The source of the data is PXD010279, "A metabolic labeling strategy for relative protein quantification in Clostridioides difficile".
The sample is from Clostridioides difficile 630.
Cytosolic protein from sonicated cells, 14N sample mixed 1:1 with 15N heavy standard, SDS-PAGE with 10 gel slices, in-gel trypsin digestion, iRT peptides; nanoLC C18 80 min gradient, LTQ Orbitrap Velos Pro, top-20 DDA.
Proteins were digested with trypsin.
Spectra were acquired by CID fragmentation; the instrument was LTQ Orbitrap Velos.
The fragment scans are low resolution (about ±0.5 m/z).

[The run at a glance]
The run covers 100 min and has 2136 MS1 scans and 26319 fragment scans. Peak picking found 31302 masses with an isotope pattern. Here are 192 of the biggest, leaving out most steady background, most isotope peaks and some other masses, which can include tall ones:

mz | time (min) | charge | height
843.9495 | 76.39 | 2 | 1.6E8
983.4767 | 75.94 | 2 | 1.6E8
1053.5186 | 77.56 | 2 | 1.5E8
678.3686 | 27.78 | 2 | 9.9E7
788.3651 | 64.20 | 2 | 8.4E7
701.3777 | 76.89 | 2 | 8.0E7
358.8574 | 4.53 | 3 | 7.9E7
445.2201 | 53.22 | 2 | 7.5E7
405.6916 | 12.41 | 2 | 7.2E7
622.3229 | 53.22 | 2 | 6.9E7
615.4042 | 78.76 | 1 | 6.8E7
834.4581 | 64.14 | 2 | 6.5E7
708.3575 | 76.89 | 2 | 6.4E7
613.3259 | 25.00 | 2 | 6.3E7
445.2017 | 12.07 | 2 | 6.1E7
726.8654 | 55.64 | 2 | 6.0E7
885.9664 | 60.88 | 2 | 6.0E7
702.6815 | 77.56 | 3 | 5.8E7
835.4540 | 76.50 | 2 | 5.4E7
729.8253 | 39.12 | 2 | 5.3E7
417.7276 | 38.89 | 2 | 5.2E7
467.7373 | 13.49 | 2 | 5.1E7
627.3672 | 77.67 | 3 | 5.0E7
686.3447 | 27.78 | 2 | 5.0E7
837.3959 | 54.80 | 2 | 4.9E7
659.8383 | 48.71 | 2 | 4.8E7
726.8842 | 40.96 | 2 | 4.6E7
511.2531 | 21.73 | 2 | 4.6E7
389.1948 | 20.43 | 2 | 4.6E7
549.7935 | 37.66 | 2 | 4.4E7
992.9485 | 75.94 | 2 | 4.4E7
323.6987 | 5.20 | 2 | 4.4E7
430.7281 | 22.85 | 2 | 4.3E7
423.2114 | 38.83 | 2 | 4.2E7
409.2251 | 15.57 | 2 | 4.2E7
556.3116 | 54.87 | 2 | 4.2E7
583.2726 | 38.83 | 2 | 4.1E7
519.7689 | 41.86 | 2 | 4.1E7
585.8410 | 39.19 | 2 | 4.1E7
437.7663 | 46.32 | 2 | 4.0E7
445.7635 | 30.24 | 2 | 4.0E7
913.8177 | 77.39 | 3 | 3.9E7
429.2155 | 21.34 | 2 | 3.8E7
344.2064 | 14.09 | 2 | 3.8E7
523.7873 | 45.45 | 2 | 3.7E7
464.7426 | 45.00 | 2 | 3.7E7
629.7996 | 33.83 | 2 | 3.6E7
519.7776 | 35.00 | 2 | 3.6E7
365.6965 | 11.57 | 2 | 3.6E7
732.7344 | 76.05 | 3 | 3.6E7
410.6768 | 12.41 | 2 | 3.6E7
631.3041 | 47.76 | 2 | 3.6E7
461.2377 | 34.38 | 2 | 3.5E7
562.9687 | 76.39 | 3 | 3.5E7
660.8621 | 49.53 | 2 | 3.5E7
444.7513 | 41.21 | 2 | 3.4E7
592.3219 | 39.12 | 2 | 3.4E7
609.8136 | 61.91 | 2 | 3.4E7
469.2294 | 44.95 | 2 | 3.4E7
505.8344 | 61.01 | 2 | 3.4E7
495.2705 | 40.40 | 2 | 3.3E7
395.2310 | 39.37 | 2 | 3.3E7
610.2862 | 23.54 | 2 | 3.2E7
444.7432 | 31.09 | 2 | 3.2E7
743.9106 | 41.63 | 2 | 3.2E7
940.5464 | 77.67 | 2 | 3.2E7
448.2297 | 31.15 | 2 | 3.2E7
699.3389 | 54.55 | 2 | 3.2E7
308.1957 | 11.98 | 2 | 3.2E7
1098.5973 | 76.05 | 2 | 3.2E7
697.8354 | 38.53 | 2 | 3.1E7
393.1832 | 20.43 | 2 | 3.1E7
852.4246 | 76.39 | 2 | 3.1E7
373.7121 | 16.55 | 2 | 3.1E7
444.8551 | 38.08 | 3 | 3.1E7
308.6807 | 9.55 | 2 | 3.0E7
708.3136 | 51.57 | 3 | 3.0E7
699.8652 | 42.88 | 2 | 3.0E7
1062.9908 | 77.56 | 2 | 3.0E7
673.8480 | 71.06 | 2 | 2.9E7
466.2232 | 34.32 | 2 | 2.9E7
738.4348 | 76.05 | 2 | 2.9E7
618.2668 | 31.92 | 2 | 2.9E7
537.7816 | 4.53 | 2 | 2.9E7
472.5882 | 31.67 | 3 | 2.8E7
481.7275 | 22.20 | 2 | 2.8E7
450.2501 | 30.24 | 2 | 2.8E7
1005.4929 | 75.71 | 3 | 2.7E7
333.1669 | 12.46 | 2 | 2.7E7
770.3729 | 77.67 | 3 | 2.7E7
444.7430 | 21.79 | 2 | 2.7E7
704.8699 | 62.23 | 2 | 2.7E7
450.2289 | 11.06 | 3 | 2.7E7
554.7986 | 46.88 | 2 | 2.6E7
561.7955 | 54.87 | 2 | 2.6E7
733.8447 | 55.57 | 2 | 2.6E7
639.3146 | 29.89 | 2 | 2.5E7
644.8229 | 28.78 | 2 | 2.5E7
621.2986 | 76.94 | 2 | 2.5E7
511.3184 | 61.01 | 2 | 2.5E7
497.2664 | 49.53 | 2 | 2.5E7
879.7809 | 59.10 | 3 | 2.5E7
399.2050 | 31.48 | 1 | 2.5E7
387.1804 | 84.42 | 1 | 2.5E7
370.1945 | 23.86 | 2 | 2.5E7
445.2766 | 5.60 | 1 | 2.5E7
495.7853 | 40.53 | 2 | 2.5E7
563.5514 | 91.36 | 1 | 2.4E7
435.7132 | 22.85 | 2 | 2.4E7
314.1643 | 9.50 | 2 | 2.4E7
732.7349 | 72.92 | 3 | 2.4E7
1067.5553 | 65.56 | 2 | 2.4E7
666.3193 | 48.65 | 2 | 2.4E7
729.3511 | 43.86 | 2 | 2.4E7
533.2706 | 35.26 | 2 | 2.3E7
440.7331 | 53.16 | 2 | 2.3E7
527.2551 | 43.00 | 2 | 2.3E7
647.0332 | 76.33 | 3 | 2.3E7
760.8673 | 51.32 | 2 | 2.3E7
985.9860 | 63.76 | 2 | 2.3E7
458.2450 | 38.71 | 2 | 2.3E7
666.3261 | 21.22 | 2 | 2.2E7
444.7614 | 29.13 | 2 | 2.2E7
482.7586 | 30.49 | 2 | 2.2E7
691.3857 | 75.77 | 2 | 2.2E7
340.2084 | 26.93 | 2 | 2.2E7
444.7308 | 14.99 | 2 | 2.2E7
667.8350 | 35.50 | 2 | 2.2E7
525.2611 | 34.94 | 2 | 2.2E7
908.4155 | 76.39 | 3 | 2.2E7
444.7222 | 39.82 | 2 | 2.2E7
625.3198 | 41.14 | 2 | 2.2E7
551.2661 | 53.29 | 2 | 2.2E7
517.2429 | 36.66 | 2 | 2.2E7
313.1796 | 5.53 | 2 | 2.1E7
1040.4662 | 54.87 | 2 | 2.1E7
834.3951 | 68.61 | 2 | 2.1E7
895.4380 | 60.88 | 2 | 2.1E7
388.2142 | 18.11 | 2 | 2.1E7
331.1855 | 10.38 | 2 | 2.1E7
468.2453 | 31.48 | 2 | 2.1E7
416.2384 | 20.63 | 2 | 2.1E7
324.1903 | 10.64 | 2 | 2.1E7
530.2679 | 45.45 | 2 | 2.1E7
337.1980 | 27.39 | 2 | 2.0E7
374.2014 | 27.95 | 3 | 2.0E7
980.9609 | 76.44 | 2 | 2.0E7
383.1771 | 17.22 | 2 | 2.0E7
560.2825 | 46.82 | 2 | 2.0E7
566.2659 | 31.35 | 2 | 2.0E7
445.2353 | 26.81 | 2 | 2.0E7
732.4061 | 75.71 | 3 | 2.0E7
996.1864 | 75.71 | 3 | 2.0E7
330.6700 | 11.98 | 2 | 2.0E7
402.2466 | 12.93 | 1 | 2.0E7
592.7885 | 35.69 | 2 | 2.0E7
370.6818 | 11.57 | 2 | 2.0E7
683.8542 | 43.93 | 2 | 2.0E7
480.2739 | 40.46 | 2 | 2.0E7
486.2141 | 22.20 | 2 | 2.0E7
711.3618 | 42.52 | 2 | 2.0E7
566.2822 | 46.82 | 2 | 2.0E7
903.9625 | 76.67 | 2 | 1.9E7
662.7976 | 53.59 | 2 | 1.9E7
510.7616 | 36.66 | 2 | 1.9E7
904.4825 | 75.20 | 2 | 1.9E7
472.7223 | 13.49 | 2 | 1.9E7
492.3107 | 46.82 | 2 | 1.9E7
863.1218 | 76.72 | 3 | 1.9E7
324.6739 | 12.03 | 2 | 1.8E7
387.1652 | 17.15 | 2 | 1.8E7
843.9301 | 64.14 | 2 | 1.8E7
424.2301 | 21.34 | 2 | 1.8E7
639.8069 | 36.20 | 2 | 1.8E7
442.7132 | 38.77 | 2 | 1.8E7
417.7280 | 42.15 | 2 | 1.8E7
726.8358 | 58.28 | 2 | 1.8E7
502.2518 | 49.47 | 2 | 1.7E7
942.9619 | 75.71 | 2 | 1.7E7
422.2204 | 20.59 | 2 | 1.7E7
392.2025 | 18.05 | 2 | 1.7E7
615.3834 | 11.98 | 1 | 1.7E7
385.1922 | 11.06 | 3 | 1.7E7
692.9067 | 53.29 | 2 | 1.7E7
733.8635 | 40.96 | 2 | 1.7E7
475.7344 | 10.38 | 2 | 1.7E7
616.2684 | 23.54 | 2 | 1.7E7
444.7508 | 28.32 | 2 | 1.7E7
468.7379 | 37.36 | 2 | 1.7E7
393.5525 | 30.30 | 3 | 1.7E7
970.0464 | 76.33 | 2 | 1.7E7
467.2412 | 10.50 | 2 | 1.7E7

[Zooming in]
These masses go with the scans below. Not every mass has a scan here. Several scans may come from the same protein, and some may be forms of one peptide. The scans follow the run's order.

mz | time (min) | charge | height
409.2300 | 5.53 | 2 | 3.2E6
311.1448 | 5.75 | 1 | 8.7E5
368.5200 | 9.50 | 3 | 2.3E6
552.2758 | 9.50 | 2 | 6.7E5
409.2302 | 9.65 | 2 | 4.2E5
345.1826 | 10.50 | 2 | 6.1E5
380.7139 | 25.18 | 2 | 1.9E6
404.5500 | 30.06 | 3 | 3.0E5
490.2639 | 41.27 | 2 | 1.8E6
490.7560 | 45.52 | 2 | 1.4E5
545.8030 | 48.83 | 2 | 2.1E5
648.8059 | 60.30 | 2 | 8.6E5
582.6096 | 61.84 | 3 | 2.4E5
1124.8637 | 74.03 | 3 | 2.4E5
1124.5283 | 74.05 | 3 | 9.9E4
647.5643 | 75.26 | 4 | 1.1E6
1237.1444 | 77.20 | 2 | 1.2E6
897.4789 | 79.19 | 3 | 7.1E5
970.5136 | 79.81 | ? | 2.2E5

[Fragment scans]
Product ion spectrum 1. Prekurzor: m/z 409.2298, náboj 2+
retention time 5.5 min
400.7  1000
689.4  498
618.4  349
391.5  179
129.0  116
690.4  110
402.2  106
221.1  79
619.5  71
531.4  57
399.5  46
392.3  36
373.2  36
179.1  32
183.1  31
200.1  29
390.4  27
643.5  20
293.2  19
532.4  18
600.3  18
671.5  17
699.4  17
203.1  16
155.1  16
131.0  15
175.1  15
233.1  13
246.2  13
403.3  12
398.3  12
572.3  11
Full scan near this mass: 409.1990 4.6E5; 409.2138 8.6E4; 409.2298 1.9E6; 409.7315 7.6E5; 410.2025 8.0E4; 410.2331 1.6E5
Matched peaks:
  400.7 p-H2O++
  689.4 y7
  618.4 y6
  690.4 y7 isotope
  402.2 y4
  619.5 y6 isotope
  531.4 y5
  183.1 b2-NH3
  200.1 b2
  532.4 y5 isotope
  175.1 y1
  246.2 y2
  403.3 y4 isotope
Sequence: KASEGVAR
Estimated probability: 0.99
Lower-ranked matches: nothing close
Source protein: Tellurite associated resistance protein (CD630_16390, Q186J3)

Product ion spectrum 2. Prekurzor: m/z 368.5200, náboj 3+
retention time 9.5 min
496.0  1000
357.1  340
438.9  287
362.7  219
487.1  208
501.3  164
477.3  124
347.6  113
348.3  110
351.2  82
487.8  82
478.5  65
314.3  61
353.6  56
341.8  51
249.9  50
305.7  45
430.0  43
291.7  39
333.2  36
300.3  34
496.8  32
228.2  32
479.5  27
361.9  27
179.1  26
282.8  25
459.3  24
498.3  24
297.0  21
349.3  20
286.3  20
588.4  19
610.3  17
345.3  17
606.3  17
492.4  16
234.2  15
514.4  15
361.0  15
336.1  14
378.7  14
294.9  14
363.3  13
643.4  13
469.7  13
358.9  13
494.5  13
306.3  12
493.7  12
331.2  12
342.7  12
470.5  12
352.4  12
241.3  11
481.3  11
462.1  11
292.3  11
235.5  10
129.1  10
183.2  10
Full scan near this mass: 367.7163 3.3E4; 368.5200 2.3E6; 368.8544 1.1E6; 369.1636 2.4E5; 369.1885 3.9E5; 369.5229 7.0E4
Matched peaks:
  496.0 y8++
  438.9 y7++
  362.7 p-H2O+++
  487.1 y8-H2O++ or y8-NH3++
  477.3 y4
  348.3 y3
  314.3 b5++
  249.9 b4++
  228.2 b2
  459.3 y4-H2O
  498.3 b4
Sequence: LNRNEENSK
Estimated probability: 0.99
Lower-ranked matches: nothing close
Source protein: Tellurite associated resistance protein (CD630_16390, Q186J3)

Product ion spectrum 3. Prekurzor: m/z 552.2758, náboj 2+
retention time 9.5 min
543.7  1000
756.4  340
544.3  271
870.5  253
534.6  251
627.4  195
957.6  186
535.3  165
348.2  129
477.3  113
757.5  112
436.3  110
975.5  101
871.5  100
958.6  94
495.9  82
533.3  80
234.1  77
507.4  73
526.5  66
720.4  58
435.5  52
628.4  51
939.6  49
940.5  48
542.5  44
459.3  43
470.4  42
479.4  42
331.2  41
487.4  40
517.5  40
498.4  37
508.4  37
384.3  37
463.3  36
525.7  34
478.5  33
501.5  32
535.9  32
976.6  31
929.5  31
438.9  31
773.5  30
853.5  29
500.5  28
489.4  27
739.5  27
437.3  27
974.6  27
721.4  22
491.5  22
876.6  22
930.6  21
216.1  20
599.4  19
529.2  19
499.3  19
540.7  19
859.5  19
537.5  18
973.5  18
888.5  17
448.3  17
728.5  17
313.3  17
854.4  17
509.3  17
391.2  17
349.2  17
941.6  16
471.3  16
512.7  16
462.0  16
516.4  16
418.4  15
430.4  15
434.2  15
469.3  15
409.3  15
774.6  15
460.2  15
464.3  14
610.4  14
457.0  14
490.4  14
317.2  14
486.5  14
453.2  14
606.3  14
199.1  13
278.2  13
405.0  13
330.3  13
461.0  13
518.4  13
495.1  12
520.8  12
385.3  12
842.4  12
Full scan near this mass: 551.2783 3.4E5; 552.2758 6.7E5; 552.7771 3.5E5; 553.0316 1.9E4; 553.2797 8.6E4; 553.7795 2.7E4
The same neutral mass as scan 2, in a different charge state and at about the same time. Recurring here: scan 2's b4, y3, y4 and y8++.
Matched peaks:
  543.7 p-H2O++
  756.4 b6
  870.5 b7
  627.4 b5
  957.6 b8
  348.2 y3
  477.3 y4
  757.5 b6 isotope
  871.5 b7 isotope
  958.6 b8 isotope
  495.9 y8++
  234.1 y2
  720.4 y6
  628.4 b5 isotope
  459.3 y4-H2O
  331.2 y3-NH3
  498.4 b4
  384.3 b3
  478.5 y4 isotope
  929.5 a8
  853.5 b7-NH3
  739.5 b6-NH3
  721.4 y6 isotope
  876.6 y7
  854.4 b7-NH3 isotope
  385.3 b3 isotope
Sequence: LNRNEENSK
Estimated probability: 0.99
Lower-ranked matches: nothing close
Source protein: Tellurite associated resistance protein (CD630_16390, Q186J3)

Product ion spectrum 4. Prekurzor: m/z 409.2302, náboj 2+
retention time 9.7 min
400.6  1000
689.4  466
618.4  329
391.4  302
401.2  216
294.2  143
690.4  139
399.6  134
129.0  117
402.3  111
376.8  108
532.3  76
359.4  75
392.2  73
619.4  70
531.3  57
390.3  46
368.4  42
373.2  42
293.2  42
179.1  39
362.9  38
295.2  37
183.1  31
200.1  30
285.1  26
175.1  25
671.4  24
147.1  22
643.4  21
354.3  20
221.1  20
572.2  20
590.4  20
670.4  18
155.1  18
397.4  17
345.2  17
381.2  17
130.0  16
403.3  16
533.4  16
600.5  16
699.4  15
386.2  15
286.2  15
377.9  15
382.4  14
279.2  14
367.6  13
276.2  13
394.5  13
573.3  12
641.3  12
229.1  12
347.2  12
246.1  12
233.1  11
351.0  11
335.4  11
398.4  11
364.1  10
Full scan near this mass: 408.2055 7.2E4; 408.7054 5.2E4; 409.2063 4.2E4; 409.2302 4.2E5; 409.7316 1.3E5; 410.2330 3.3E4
The same precursor as scan 1, but 4 min later. Shared peaks include scan 1's b2, y1, y4, y5, y6 and y7.
Matched peaks:
  400.6 p-H2O++
  689.4 y7
  618.4 y6
  401.2 p-NH3++
  690.4 y7 isotope
  402.3 y4
  619.4 y6 isotope
  531.3 y5
  183.1 b2-NH3
  200.1 b2
  175.1 y1
  671.4 y7-H2O
  643.4 b7
  572.2 b6
  403.3 y4 isotope
Sequence: KASEGVAR
Estimated probability: 0.99
Lower-ranked matches: nothing close
Source protein: Tellurite associated resistance protein (CD630_16390, Q186J3)

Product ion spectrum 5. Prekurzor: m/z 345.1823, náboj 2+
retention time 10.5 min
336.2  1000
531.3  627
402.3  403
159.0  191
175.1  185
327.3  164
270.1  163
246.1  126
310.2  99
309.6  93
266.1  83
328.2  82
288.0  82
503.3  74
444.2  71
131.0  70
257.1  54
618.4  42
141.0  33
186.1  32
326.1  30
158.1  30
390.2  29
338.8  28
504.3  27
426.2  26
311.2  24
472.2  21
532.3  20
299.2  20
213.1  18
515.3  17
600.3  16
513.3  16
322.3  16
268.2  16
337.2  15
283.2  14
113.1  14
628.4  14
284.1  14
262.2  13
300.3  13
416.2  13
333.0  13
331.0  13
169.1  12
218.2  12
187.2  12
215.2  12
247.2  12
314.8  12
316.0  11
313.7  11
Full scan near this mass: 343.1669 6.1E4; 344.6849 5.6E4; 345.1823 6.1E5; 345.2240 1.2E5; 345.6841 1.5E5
Compared with scan 1, this peptide measures about 128.10 Da lighter. Shared peaks include that scan's y1, y2, y4, y5 and y6.
Matched peaks:
  336.2 p-H2O++
  531.3 y5
  402.3 y4
  159.0 b2
  175.1 y1
  327.3 y3-H2O
  270.1 b3-H2O
  246.1 y2
  309.6 y6++
  266.1 y5++
  288.0 b3
  444.2 b5
  131.0 a2
  618.4 y6
  141.0 b2-H2O
  158.1 y1-NH3
  426.2 b5-H2O
  532.3 y5 isotope
Sequence: ASEGVAR
Estimated probability: 0.99
Lower-ranked matches: nothing close
Source protein: Tellurite associated resistance protein (CD630_16390, Q186J3)

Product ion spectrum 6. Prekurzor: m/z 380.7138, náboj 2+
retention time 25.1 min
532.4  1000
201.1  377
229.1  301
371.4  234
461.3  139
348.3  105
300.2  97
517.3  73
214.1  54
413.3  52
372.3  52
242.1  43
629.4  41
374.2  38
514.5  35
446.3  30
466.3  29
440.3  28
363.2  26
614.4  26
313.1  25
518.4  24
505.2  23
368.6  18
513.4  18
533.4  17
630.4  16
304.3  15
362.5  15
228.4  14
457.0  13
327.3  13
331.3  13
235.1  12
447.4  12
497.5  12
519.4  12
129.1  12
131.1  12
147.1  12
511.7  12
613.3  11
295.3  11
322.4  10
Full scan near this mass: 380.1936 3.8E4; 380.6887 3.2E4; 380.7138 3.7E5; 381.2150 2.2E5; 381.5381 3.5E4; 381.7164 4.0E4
Matched peaks:
  532.4 y5
  201.1 a2
  229.1 b2
  371.4 p-H2O++
  461.3 y4
  348.3 y3
  300.2 b3
  413.3 b4
  514.5 y5-H2O
  614.4 b6
  533.4 y5 isotope
Sequence: DIALSNK
Estimated probability: 0.65
Lower-ranked matches: nothing close
Source protein: Tellurite associated resistance protein (CD630_16390, Q186J3), if the peptide is right

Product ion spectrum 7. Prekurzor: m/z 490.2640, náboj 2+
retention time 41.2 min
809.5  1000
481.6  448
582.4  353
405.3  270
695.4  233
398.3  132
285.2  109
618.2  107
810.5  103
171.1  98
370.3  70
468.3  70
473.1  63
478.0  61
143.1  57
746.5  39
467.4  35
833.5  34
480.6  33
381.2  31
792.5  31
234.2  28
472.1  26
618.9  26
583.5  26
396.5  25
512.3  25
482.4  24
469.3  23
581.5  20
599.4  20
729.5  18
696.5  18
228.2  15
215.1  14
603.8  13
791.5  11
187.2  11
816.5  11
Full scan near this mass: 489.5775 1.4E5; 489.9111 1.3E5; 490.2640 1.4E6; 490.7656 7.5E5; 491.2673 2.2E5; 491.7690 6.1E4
Matched peaks:
  809.5 y7
  481.6 p-H2O++
  582.4 y5
  405.3 y7++
  695.4 y6
  398.3 b4
  285.2 b3
  810.5 y7 isotope
  171.1 b2
  370.3 a4
  468.3 y4
  746.5 b7
  833.5 b8
  792.5 y7-NH3
  234.2 y2
  583.5 y5 isotope
  512.3 b5
  469.3 y4 isotope
  599.4 b6
  696.5 y6 isotope
  791.5 y7-H2O
Sequence: GININSFSK
Estimated probability: 0.99
Lower-ranked matches: nothing close
Source protein: Tellurite associated resistance protein (CD630_16390, Q186J3)

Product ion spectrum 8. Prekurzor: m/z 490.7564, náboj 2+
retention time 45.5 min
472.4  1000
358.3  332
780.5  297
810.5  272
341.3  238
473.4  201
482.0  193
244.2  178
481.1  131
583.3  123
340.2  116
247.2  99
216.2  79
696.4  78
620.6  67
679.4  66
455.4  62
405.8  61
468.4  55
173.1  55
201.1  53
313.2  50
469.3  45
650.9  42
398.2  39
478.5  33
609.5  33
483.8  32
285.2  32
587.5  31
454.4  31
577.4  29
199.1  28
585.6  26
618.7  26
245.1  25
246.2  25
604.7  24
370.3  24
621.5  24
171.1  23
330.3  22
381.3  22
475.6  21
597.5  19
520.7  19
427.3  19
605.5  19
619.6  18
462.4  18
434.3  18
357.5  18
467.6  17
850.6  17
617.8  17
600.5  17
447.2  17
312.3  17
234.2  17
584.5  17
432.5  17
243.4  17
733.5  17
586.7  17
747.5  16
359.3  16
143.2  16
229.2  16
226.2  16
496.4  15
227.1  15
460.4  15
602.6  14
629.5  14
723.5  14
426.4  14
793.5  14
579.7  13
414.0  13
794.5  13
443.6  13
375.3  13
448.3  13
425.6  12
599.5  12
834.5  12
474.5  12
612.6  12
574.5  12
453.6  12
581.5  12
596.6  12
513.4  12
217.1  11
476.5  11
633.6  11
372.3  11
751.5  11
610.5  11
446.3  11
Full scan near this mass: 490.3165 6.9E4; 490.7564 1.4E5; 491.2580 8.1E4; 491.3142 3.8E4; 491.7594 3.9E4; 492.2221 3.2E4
Against scan 7, the neutral mass is about 0.98 Da heavier. The peaks in common include scan 7's b2, b3, b4, y4 and y7++.
Matched peaks:
  810.5 y7
  482.0 p-H2O++
  583.3 y5
  216.2 y2-H2O
  696.4 y6
  679.4 y6-NH3
  405.8 y7++
  468.4 y4
  398.2 b4
  285.2 b3
  370.3 a4
  171.1 b2
Sequence: GININ[+0.9840]SFSK
Estimated probability: 0.98
Lower-ranked matches: nothing close
Source protein: Tellurite associated resistance protein (CD630_16390, Q186J3)

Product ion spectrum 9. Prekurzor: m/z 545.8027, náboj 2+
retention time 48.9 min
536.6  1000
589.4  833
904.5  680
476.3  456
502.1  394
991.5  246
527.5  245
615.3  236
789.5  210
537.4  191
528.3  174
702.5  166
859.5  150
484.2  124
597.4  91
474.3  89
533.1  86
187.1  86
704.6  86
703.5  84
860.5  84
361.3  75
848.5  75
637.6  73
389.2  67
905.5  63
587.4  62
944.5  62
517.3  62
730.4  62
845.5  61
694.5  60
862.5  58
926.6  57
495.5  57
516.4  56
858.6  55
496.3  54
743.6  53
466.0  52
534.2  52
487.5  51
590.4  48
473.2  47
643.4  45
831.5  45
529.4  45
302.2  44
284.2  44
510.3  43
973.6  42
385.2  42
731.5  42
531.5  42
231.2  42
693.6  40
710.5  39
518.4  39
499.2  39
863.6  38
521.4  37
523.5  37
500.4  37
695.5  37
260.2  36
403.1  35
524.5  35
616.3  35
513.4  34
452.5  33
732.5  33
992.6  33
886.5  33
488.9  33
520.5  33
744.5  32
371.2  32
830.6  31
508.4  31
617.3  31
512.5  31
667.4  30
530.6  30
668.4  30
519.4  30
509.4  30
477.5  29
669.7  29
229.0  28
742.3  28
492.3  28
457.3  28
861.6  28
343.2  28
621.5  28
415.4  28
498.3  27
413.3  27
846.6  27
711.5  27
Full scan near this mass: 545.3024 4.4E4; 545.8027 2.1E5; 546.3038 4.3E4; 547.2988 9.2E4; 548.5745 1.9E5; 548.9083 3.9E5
Matched peaks:
  536.6 p-H2O++
  589.4 y5
  904.5 y8
  476.3 y4
  502.1 b5
  991.5 y9
  615.3 b6
  789.5 y7
  702.5 y6
  484.2 b5-H2O
  597.4 b6-H2O
  474.3 a5
  187.1 b2
  703.5 y6 isotope
  361.3 y3
  389.2 b4
  905.5 y8 isotope
  944.5 b9
  730.4 b7
  590.4 y5 isotope
  831.5 b8
  302.2 b3
  284.2 b3-H2O
  973.6 y9-H2O
  260.2 y2
  616.3 b6 isotope
  992.6 y9 isotope
  886.5 y8-H2O
  371.2 b4-H2O
  477.5 y4 isotope
Sequence: VSDSLLN[+0.9840]TIK
Estimated probability: 0.99
Lower-ranked matches: nothing close
Source protein: Tellurite associated resistance protein (CD630_16390, Q186J3)

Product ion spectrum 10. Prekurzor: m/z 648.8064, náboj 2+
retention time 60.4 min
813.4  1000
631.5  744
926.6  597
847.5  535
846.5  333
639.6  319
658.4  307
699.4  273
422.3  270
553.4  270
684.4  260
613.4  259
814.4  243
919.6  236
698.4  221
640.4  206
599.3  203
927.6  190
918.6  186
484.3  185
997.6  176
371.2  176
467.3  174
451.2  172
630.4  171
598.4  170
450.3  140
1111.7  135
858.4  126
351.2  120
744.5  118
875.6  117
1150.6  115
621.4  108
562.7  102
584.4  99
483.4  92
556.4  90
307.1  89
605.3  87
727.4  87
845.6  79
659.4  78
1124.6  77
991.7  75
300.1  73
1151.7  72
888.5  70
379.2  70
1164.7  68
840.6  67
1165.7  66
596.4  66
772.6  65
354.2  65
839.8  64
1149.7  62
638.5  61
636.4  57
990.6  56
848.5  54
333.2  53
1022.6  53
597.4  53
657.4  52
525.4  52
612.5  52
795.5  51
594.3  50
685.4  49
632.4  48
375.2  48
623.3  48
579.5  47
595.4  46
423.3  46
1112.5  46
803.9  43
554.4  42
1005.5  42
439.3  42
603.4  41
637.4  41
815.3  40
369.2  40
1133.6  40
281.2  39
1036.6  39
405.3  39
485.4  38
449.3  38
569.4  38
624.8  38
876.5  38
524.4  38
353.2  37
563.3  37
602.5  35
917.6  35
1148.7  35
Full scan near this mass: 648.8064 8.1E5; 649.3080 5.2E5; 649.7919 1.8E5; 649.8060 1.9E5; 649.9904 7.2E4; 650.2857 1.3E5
Matched peaks:
  813.4 y6
  926.6 y7
  639.6 p-H2O++
  422.3 y3
  553.4 y4
  684.4 y5
  613.4 b6
  814.4 y6 isotope
  927.6 y7 isotope
  484.3 b5
  997.6 y8
  371.2 b4
  467.3 b5-NH3
  1111.7 y9
  858.4 b8-NH3
  744.5 b7
  875.6 b8
  1150.6 b10
  556.4 y9++
  727.4 b7-NH3
  300.1 b3
  1151.7 b10 isotope
  596.4 b6-NH3
  354.2 b4-NH3
  1022.6 b9
  795.5 y6-H2O
  685.4 y5 isotope
  423.3 y3 isotope
  1112.5 y9 isotope
  554.4 y4 isotope
  1005.5 b9-NH3
  1133.6 b10-NH3
  405.3 y3-NH3
  485.4 b5 isotope
  876.5 b8 isotope
  353.2 b4-H2O
Sequence: ANNAIEMMFQK
Estimated probability: 0.99
Lower-ranked matches: nothing close
Source protein: Tellurite associated resistance protein (CD630_16390, Q186J3)

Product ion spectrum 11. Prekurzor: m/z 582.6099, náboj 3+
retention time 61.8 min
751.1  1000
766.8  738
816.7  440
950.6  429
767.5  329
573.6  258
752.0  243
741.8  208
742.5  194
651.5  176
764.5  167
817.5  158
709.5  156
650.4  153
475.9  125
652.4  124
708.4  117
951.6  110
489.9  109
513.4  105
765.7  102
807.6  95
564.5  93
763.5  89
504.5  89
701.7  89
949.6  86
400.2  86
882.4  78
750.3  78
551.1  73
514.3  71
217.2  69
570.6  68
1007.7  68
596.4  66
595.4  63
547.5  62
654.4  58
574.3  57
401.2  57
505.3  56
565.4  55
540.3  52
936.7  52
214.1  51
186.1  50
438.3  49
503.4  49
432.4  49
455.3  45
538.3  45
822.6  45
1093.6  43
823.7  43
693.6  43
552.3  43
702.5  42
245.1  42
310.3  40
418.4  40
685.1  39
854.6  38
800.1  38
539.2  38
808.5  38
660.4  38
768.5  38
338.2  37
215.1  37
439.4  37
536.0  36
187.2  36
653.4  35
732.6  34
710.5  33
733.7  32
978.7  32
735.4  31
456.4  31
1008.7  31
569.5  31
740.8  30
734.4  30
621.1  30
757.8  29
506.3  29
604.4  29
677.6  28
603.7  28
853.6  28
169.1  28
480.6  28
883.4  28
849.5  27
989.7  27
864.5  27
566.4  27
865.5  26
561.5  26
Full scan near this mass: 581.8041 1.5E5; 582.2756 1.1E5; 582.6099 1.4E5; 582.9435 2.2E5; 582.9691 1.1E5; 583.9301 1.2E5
Matched peaks:
  751.1 y12++
  816.7 y13++
  767.5 y6
  489.9 b8++
  882.4 y7
  217.2 a2
  245.1 b2
  768.5 y6 isotope
  883.4 y7 isotope
Sequence: IMDKFDLDDFQETK via the M+1 peak
Estimated probability: 0.99
Lower-ranked matches: nothing close
Source protein: Tellurite associated resistance protein (CD630_16390, Q186J3)

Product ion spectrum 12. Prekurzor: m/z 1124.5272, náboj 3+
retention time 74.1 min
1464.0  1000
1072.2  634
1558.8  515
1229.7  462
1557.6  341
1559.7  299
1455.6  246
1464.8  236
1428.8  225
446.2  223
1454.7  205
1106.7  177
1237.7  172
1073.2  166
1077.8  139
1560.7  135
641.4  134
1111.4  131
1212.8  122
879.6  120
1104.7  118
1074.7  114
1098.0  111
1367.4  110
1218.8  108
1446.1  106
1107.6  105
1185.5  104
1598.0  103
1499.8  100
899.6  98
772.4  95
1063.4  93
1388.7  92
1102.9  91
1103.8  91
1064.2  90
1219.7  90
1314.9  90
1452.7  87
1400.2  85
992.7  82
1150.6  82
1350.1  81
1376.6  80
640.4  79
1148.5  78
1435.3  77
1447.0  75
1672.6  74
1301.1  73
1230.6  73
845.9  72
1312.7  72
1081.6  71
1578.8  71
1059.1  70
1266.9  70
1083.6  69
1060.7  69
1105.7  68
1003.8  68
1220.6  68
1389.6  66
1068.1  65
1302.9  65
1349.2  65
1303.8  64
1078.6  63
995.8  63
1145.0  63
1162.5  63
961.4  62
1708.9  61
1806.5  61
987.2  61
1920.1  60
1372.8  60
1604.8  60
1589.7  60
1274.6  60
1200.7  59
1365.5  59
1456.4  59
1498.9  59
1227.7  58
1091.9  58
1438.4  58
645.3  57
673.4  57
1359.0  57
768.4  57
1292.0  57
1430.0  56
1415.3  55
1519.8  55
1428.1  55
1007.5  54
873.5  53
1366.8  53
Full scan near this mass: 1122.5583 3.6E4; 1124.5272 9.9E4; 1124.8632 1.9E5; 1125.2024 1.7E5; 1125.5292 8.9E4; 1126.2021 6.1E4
Matched peaks:
  1464.0 y25++
  1072.2 y18++
  1229.7 b11
  1367.4 b24++
  1185.5 y20++
  1598.0 b15
  899.6 y7
  772.4 b7
  1388.7 y11
  992.7 b18++
  1350.1 y23++
  1230.6 b11 isotope
  1389.6 y11 isotope
  1302.9 b23++
  1274.6 y10
  673.4 b6
  768.4 y6
  873.5 b8
Sequence: DKNSVEVTENLPTAVQEENFDIMEYTNNK
Estimated probability: 0.99
Lower-ranked matches: nothing close
Source protein: Tellurite associated resistance protein (CD630_16390, Q186J3)

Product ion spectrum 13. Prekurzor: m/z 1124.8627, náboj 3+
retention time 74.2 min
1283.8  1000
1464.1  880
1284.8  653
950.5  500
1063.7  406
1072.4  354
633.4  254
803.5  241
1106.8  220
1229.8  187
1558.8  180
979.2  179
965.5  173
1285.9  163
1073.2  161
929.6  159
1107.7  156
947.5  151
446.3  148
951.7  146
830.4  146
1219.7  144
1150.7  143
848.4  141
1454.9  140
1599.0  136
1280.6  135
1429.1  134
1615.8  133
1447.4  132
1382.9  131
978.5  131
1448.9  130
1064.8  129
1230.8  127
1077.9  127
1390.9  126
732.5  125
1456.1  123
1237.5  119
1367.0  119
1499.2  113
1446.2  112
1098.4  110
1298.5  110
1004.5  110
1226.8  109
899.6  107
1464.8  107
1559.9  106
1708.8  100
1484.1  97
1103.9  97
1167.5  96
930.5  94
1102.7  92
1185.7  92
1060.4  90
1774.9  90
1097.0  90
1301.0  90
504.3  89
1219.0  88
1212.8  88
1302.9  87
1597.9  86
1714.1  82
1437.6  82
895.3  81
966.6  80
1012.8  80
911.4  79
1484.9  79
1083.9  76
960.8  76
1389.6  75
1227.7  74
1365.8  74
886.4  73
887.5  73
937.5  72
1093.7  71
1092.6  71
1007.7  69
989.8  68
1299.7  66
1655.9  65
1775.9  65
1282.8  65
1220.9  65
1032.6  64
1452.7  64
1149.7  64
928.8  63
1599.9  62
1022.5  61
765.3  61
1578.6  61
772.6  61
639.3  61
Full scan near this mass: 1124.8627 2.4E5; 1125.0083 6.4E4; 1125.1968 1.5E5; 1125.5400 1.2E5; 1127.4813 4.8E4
Matched peaks:
  1464.1 y25++
  1072.4 y18++
  1229.8 b11
  1448.9 b25++
  1230.8 b11 isotope
  1237.5 b22++
  1367.0 b24++
  899.6 y7
  1185.7 y20++
  1774.9 y14
  1301.0 y22++
  1302.9 b23++
  1597.9 b15
  937.5 y15++
  1775.9 y14 isotope
  772.6 b7
  639.3 y5
Sequence: DKNSVEVTENLPTAVQEENFDIMEYTNNK via the M+1 peak
Estimated probability: 0.50
Lower-ranked matches: DKNSVEVTENLPTAVQEEN[+0.9840]FDIMEYTNNK - 0.10
Deamidation and a 13C precursor both add about 1 Da.
Source protein: Tellurite associated resistance protein (CD630_16390, Q186J3), if the peptide is right

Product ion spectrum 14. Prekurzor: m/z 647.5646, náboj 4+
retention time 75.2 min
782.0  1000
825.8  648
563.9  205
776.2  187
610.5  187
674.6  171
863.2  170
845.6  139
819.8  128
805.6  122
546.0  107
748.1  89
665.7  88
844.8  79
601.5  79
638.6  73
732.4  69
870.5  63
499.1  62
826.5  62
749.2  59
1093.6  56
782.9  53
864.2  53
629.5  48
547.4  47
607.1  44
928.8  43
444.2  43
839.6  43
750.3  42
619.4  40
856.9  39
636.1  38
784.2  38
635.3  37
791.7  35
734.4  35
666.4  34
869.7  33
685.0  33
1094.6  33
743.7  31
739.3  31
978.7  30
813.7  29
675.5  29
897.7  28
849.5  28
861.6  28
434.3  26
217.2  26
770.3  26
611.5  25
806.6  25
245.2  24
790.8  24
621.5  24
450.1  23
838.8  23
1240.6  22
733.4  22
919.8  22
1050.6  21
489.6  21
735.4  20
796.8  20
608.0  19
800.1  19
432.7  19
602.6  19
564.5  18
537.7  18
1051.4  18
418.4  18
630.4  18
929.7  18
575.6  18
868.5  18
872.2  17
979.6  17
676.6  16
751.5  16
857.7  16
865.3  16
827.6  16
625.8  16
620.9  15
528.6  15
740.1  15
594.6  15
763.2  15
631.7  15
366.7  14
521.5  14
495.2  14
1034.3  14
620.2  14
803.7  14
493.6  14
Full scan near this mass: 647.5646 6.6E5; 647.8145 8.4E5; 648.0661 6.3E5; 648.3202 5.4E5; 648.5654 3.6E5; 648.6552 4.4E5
Matched peaks:
  782.0 y19+++
  825.8 y20+++
  776.2 y19-NH3+++ or y19-H2O+++
  610.5 y10++
  674.6 y11++
  863.2 y14++
  845.6 b7-H2O
  819.8 y20-NH3+++ or y20-H2O+++
  805.6 y13++
  546.0 y9++
  748.1 y12++
  665.7 y11-H2O++ or y11-NH3++
  1093.6 b9
  685.0 b11++
  1094.6 b9 isotope
  978.7 b8
  861.6 y7
  217.2 a2
  245.2 b2
  1240.6 b10
  1050.6 y17++
  979.6 b8 isotope
Sequence: IMDKFDLDDFQETKEPNFVQK
Estimated probability: 0.99
Lower-ranked matches: nothing close
Source protein: Tellurite associated resistance protein (CD630_16390, Q186J3)

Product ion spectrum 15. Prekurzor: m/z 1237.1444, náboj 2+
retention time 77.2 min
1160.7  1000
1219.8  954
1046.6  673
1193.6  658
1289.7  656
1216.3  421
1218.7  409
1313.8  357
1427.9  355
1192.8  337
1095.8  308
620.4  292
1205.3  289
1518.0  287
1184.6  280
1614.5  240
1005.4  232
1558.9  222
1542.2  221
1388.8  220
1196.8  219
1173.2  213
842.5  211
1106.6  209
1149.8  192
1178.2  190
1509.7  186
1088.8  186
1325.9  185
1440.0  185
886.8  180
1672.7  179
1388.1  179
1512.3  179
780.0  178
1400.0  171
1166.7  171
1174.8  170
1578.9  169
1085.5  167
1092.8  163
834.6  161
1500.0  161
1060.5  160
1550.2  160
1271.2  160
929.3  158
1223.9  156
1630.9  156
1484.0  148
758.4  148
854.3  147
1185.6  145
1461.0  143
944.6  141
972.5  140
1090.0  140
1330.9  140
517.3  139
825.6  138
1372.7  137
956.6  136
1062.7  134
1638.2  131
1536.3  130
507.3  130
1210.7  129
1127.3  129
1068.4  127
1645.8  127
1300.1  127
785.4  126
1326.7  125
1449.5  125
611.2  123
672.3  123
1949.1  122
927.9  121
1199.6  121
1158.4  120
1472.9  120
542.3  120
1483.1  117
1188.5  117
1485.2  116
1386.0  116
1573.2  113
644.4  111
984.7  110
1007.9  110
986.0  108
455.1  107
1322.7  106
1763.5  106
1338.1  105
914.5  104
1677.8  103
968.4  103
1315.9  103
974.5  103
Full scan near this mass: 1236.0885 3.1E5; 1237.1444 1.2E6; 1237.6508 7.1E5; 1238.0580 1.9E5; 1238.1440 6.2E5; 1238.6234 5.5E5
Matched peaks:
  1160.7 y10
  1046.6 y9
  1289.7 y11
  1313.8 b12
  1427.9 b13
  620.4 y5
  1518.0 y13
  1184.6 b11
  1388.8 y12
  1166.7 b11-H2O
  1085.5 b10
  834.6 y7
  1630.9 y14
  1185.6 b11 isotope
  956.6 b9
  507.3 y4
  1949.1 b18-H2O
  542.3 b5
Sequence: EVEALTSLIEVENPDTILQFGR
Estimated probability: 0.90
Lower-ranked matches: nothing close
Source protein: Tellurite associated resistance protein (CD630_16390, Q186J3)

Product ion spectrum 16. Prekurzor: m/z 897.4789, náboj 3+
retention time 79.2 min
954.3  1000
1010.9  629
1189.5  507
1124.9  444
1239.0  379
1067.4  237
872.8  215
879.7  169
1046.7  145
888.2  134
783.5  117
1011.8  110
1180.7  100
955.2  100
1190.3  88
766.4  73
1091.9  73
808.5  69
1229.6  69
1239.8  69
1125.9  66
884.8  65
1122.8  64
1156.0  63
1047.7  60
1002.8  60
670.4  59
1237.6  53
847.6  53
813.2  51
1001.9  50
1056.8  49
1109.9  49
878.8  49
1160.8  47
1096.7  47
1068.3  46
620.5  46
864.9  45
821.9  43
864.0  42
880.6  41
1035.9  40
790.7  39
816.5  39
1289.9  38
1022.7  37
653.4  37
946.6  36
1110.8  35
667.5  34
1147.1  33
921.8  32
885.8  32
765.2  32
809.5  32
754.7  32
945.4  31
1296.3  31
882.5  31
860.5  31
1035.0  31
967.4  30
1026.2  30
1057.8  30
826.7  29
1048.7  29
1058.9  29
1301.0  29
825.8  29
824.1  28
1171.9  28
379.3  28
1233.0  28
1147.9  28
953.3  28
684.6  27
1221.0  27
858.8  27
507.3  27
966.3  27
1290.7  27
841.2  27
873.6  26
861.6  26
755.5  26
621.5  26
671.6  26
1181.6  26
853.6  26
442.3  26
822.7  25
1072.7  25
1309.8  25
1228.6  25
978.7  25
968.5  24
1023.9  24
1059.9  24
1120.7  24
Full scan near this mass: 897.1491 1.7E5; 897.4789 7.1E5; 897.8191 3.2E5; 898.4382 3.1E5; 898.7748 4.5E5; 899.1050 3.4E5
Matched peaks:
  954.3 y16++
  1010.9 y17++
  1189.5 y20++
  1124.9 y19++
  1239.0 y21++
  1067.4 y18++
  872.8 y15++
  783.5 b7
  670.4 b6
  946.6 b8
  671.6 b6 isotope
  442.3 b4
Sequence: VNVEDLIYPLFVVEGENIKEEIK via the M+1 peak
Estimated probability: 0.90
Lower-ranked matches: nothing close
Source protein: Delta-aminolevulinic acid dehydratase (hemB, Q180R7)

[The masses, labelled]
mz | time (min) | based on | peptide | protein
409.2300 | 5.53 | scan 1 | KASEGVAR | Tellurite associated resistance protein (Q186J3)
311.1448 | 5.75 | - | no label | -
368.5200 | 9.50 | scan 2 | LNRNEENSK | Tellurite associated resistance protein (Q186J3)
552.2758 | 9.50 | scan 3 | LNRNEENSK | Tellurite associated resistance protein (Q186J3)
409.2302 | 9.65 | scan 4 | KASEGVAR | Tellurite associated resistance protein (Q186J3)
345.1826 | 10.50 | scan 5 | ASEGVAR | Tellurite associated resistance protein (Q186J3)
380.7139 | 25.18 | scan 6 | DIALSNK (uncertain) | Tellurite associated resistance protein (Q186J3), if the peptide is right
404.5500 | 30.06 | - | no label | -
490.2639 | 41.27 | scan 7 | GININSFSK | Tellurite associated resistance protein (Q186J3)
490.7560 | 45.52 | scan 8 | GININ[+0.9840]SFSK | Tellurite associated resistance protein (Q186J3)
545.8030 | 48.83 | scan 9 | VSDSLLN[+0.9840]TIK | Tellurite associated resistance protein (Q186J3)
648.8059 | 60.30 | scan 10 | ANNAIEMMFQK | Tellurite associated resistance protein (Q186J3)
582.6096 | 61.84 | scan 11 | IMDKFDLDDFQETK via the M+1 peak | Tellurite associated resistance protein (Q186J3)
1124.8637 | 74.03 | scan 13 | DKNSVEVTENLPTAVQEENFDIMEYTNNK via the M+1 peak (only a guess) | Tellurite associated resistance protein (Q186J3), if the peptide is right
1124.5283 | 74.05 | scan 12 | DKNSVEVTENLPTAVQEENFDIMEYTNNK | Tellurite associated resistance protein (Q186J3)
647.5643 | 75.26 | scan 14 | IMDKFDLDDFQETKEPNFVQK | Tellurite associated resistance protein (Q186J3)
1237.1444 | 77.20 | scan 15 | EVEALTSLIEVENPDTILQFGR | Tellurite associated resistance protein (Q186J3)
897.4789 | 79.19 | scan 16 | VNVEDLIYPLFVVEGENIKEEIK via the M+1 peak | hemB
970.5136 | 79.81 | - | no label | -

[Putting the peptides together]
- Scans 1, 2, 3, 4, 5, 7, 8, 9, 10, 11, 12, 14 and 15: 10 peptides of Tellurite associated resistance protein (CD630_16390, Q186J3). These scans cover residues 2-39, 48-96, 104-124 and 129-139 of its 378 residues. Scans 6 and 13 may belong here too.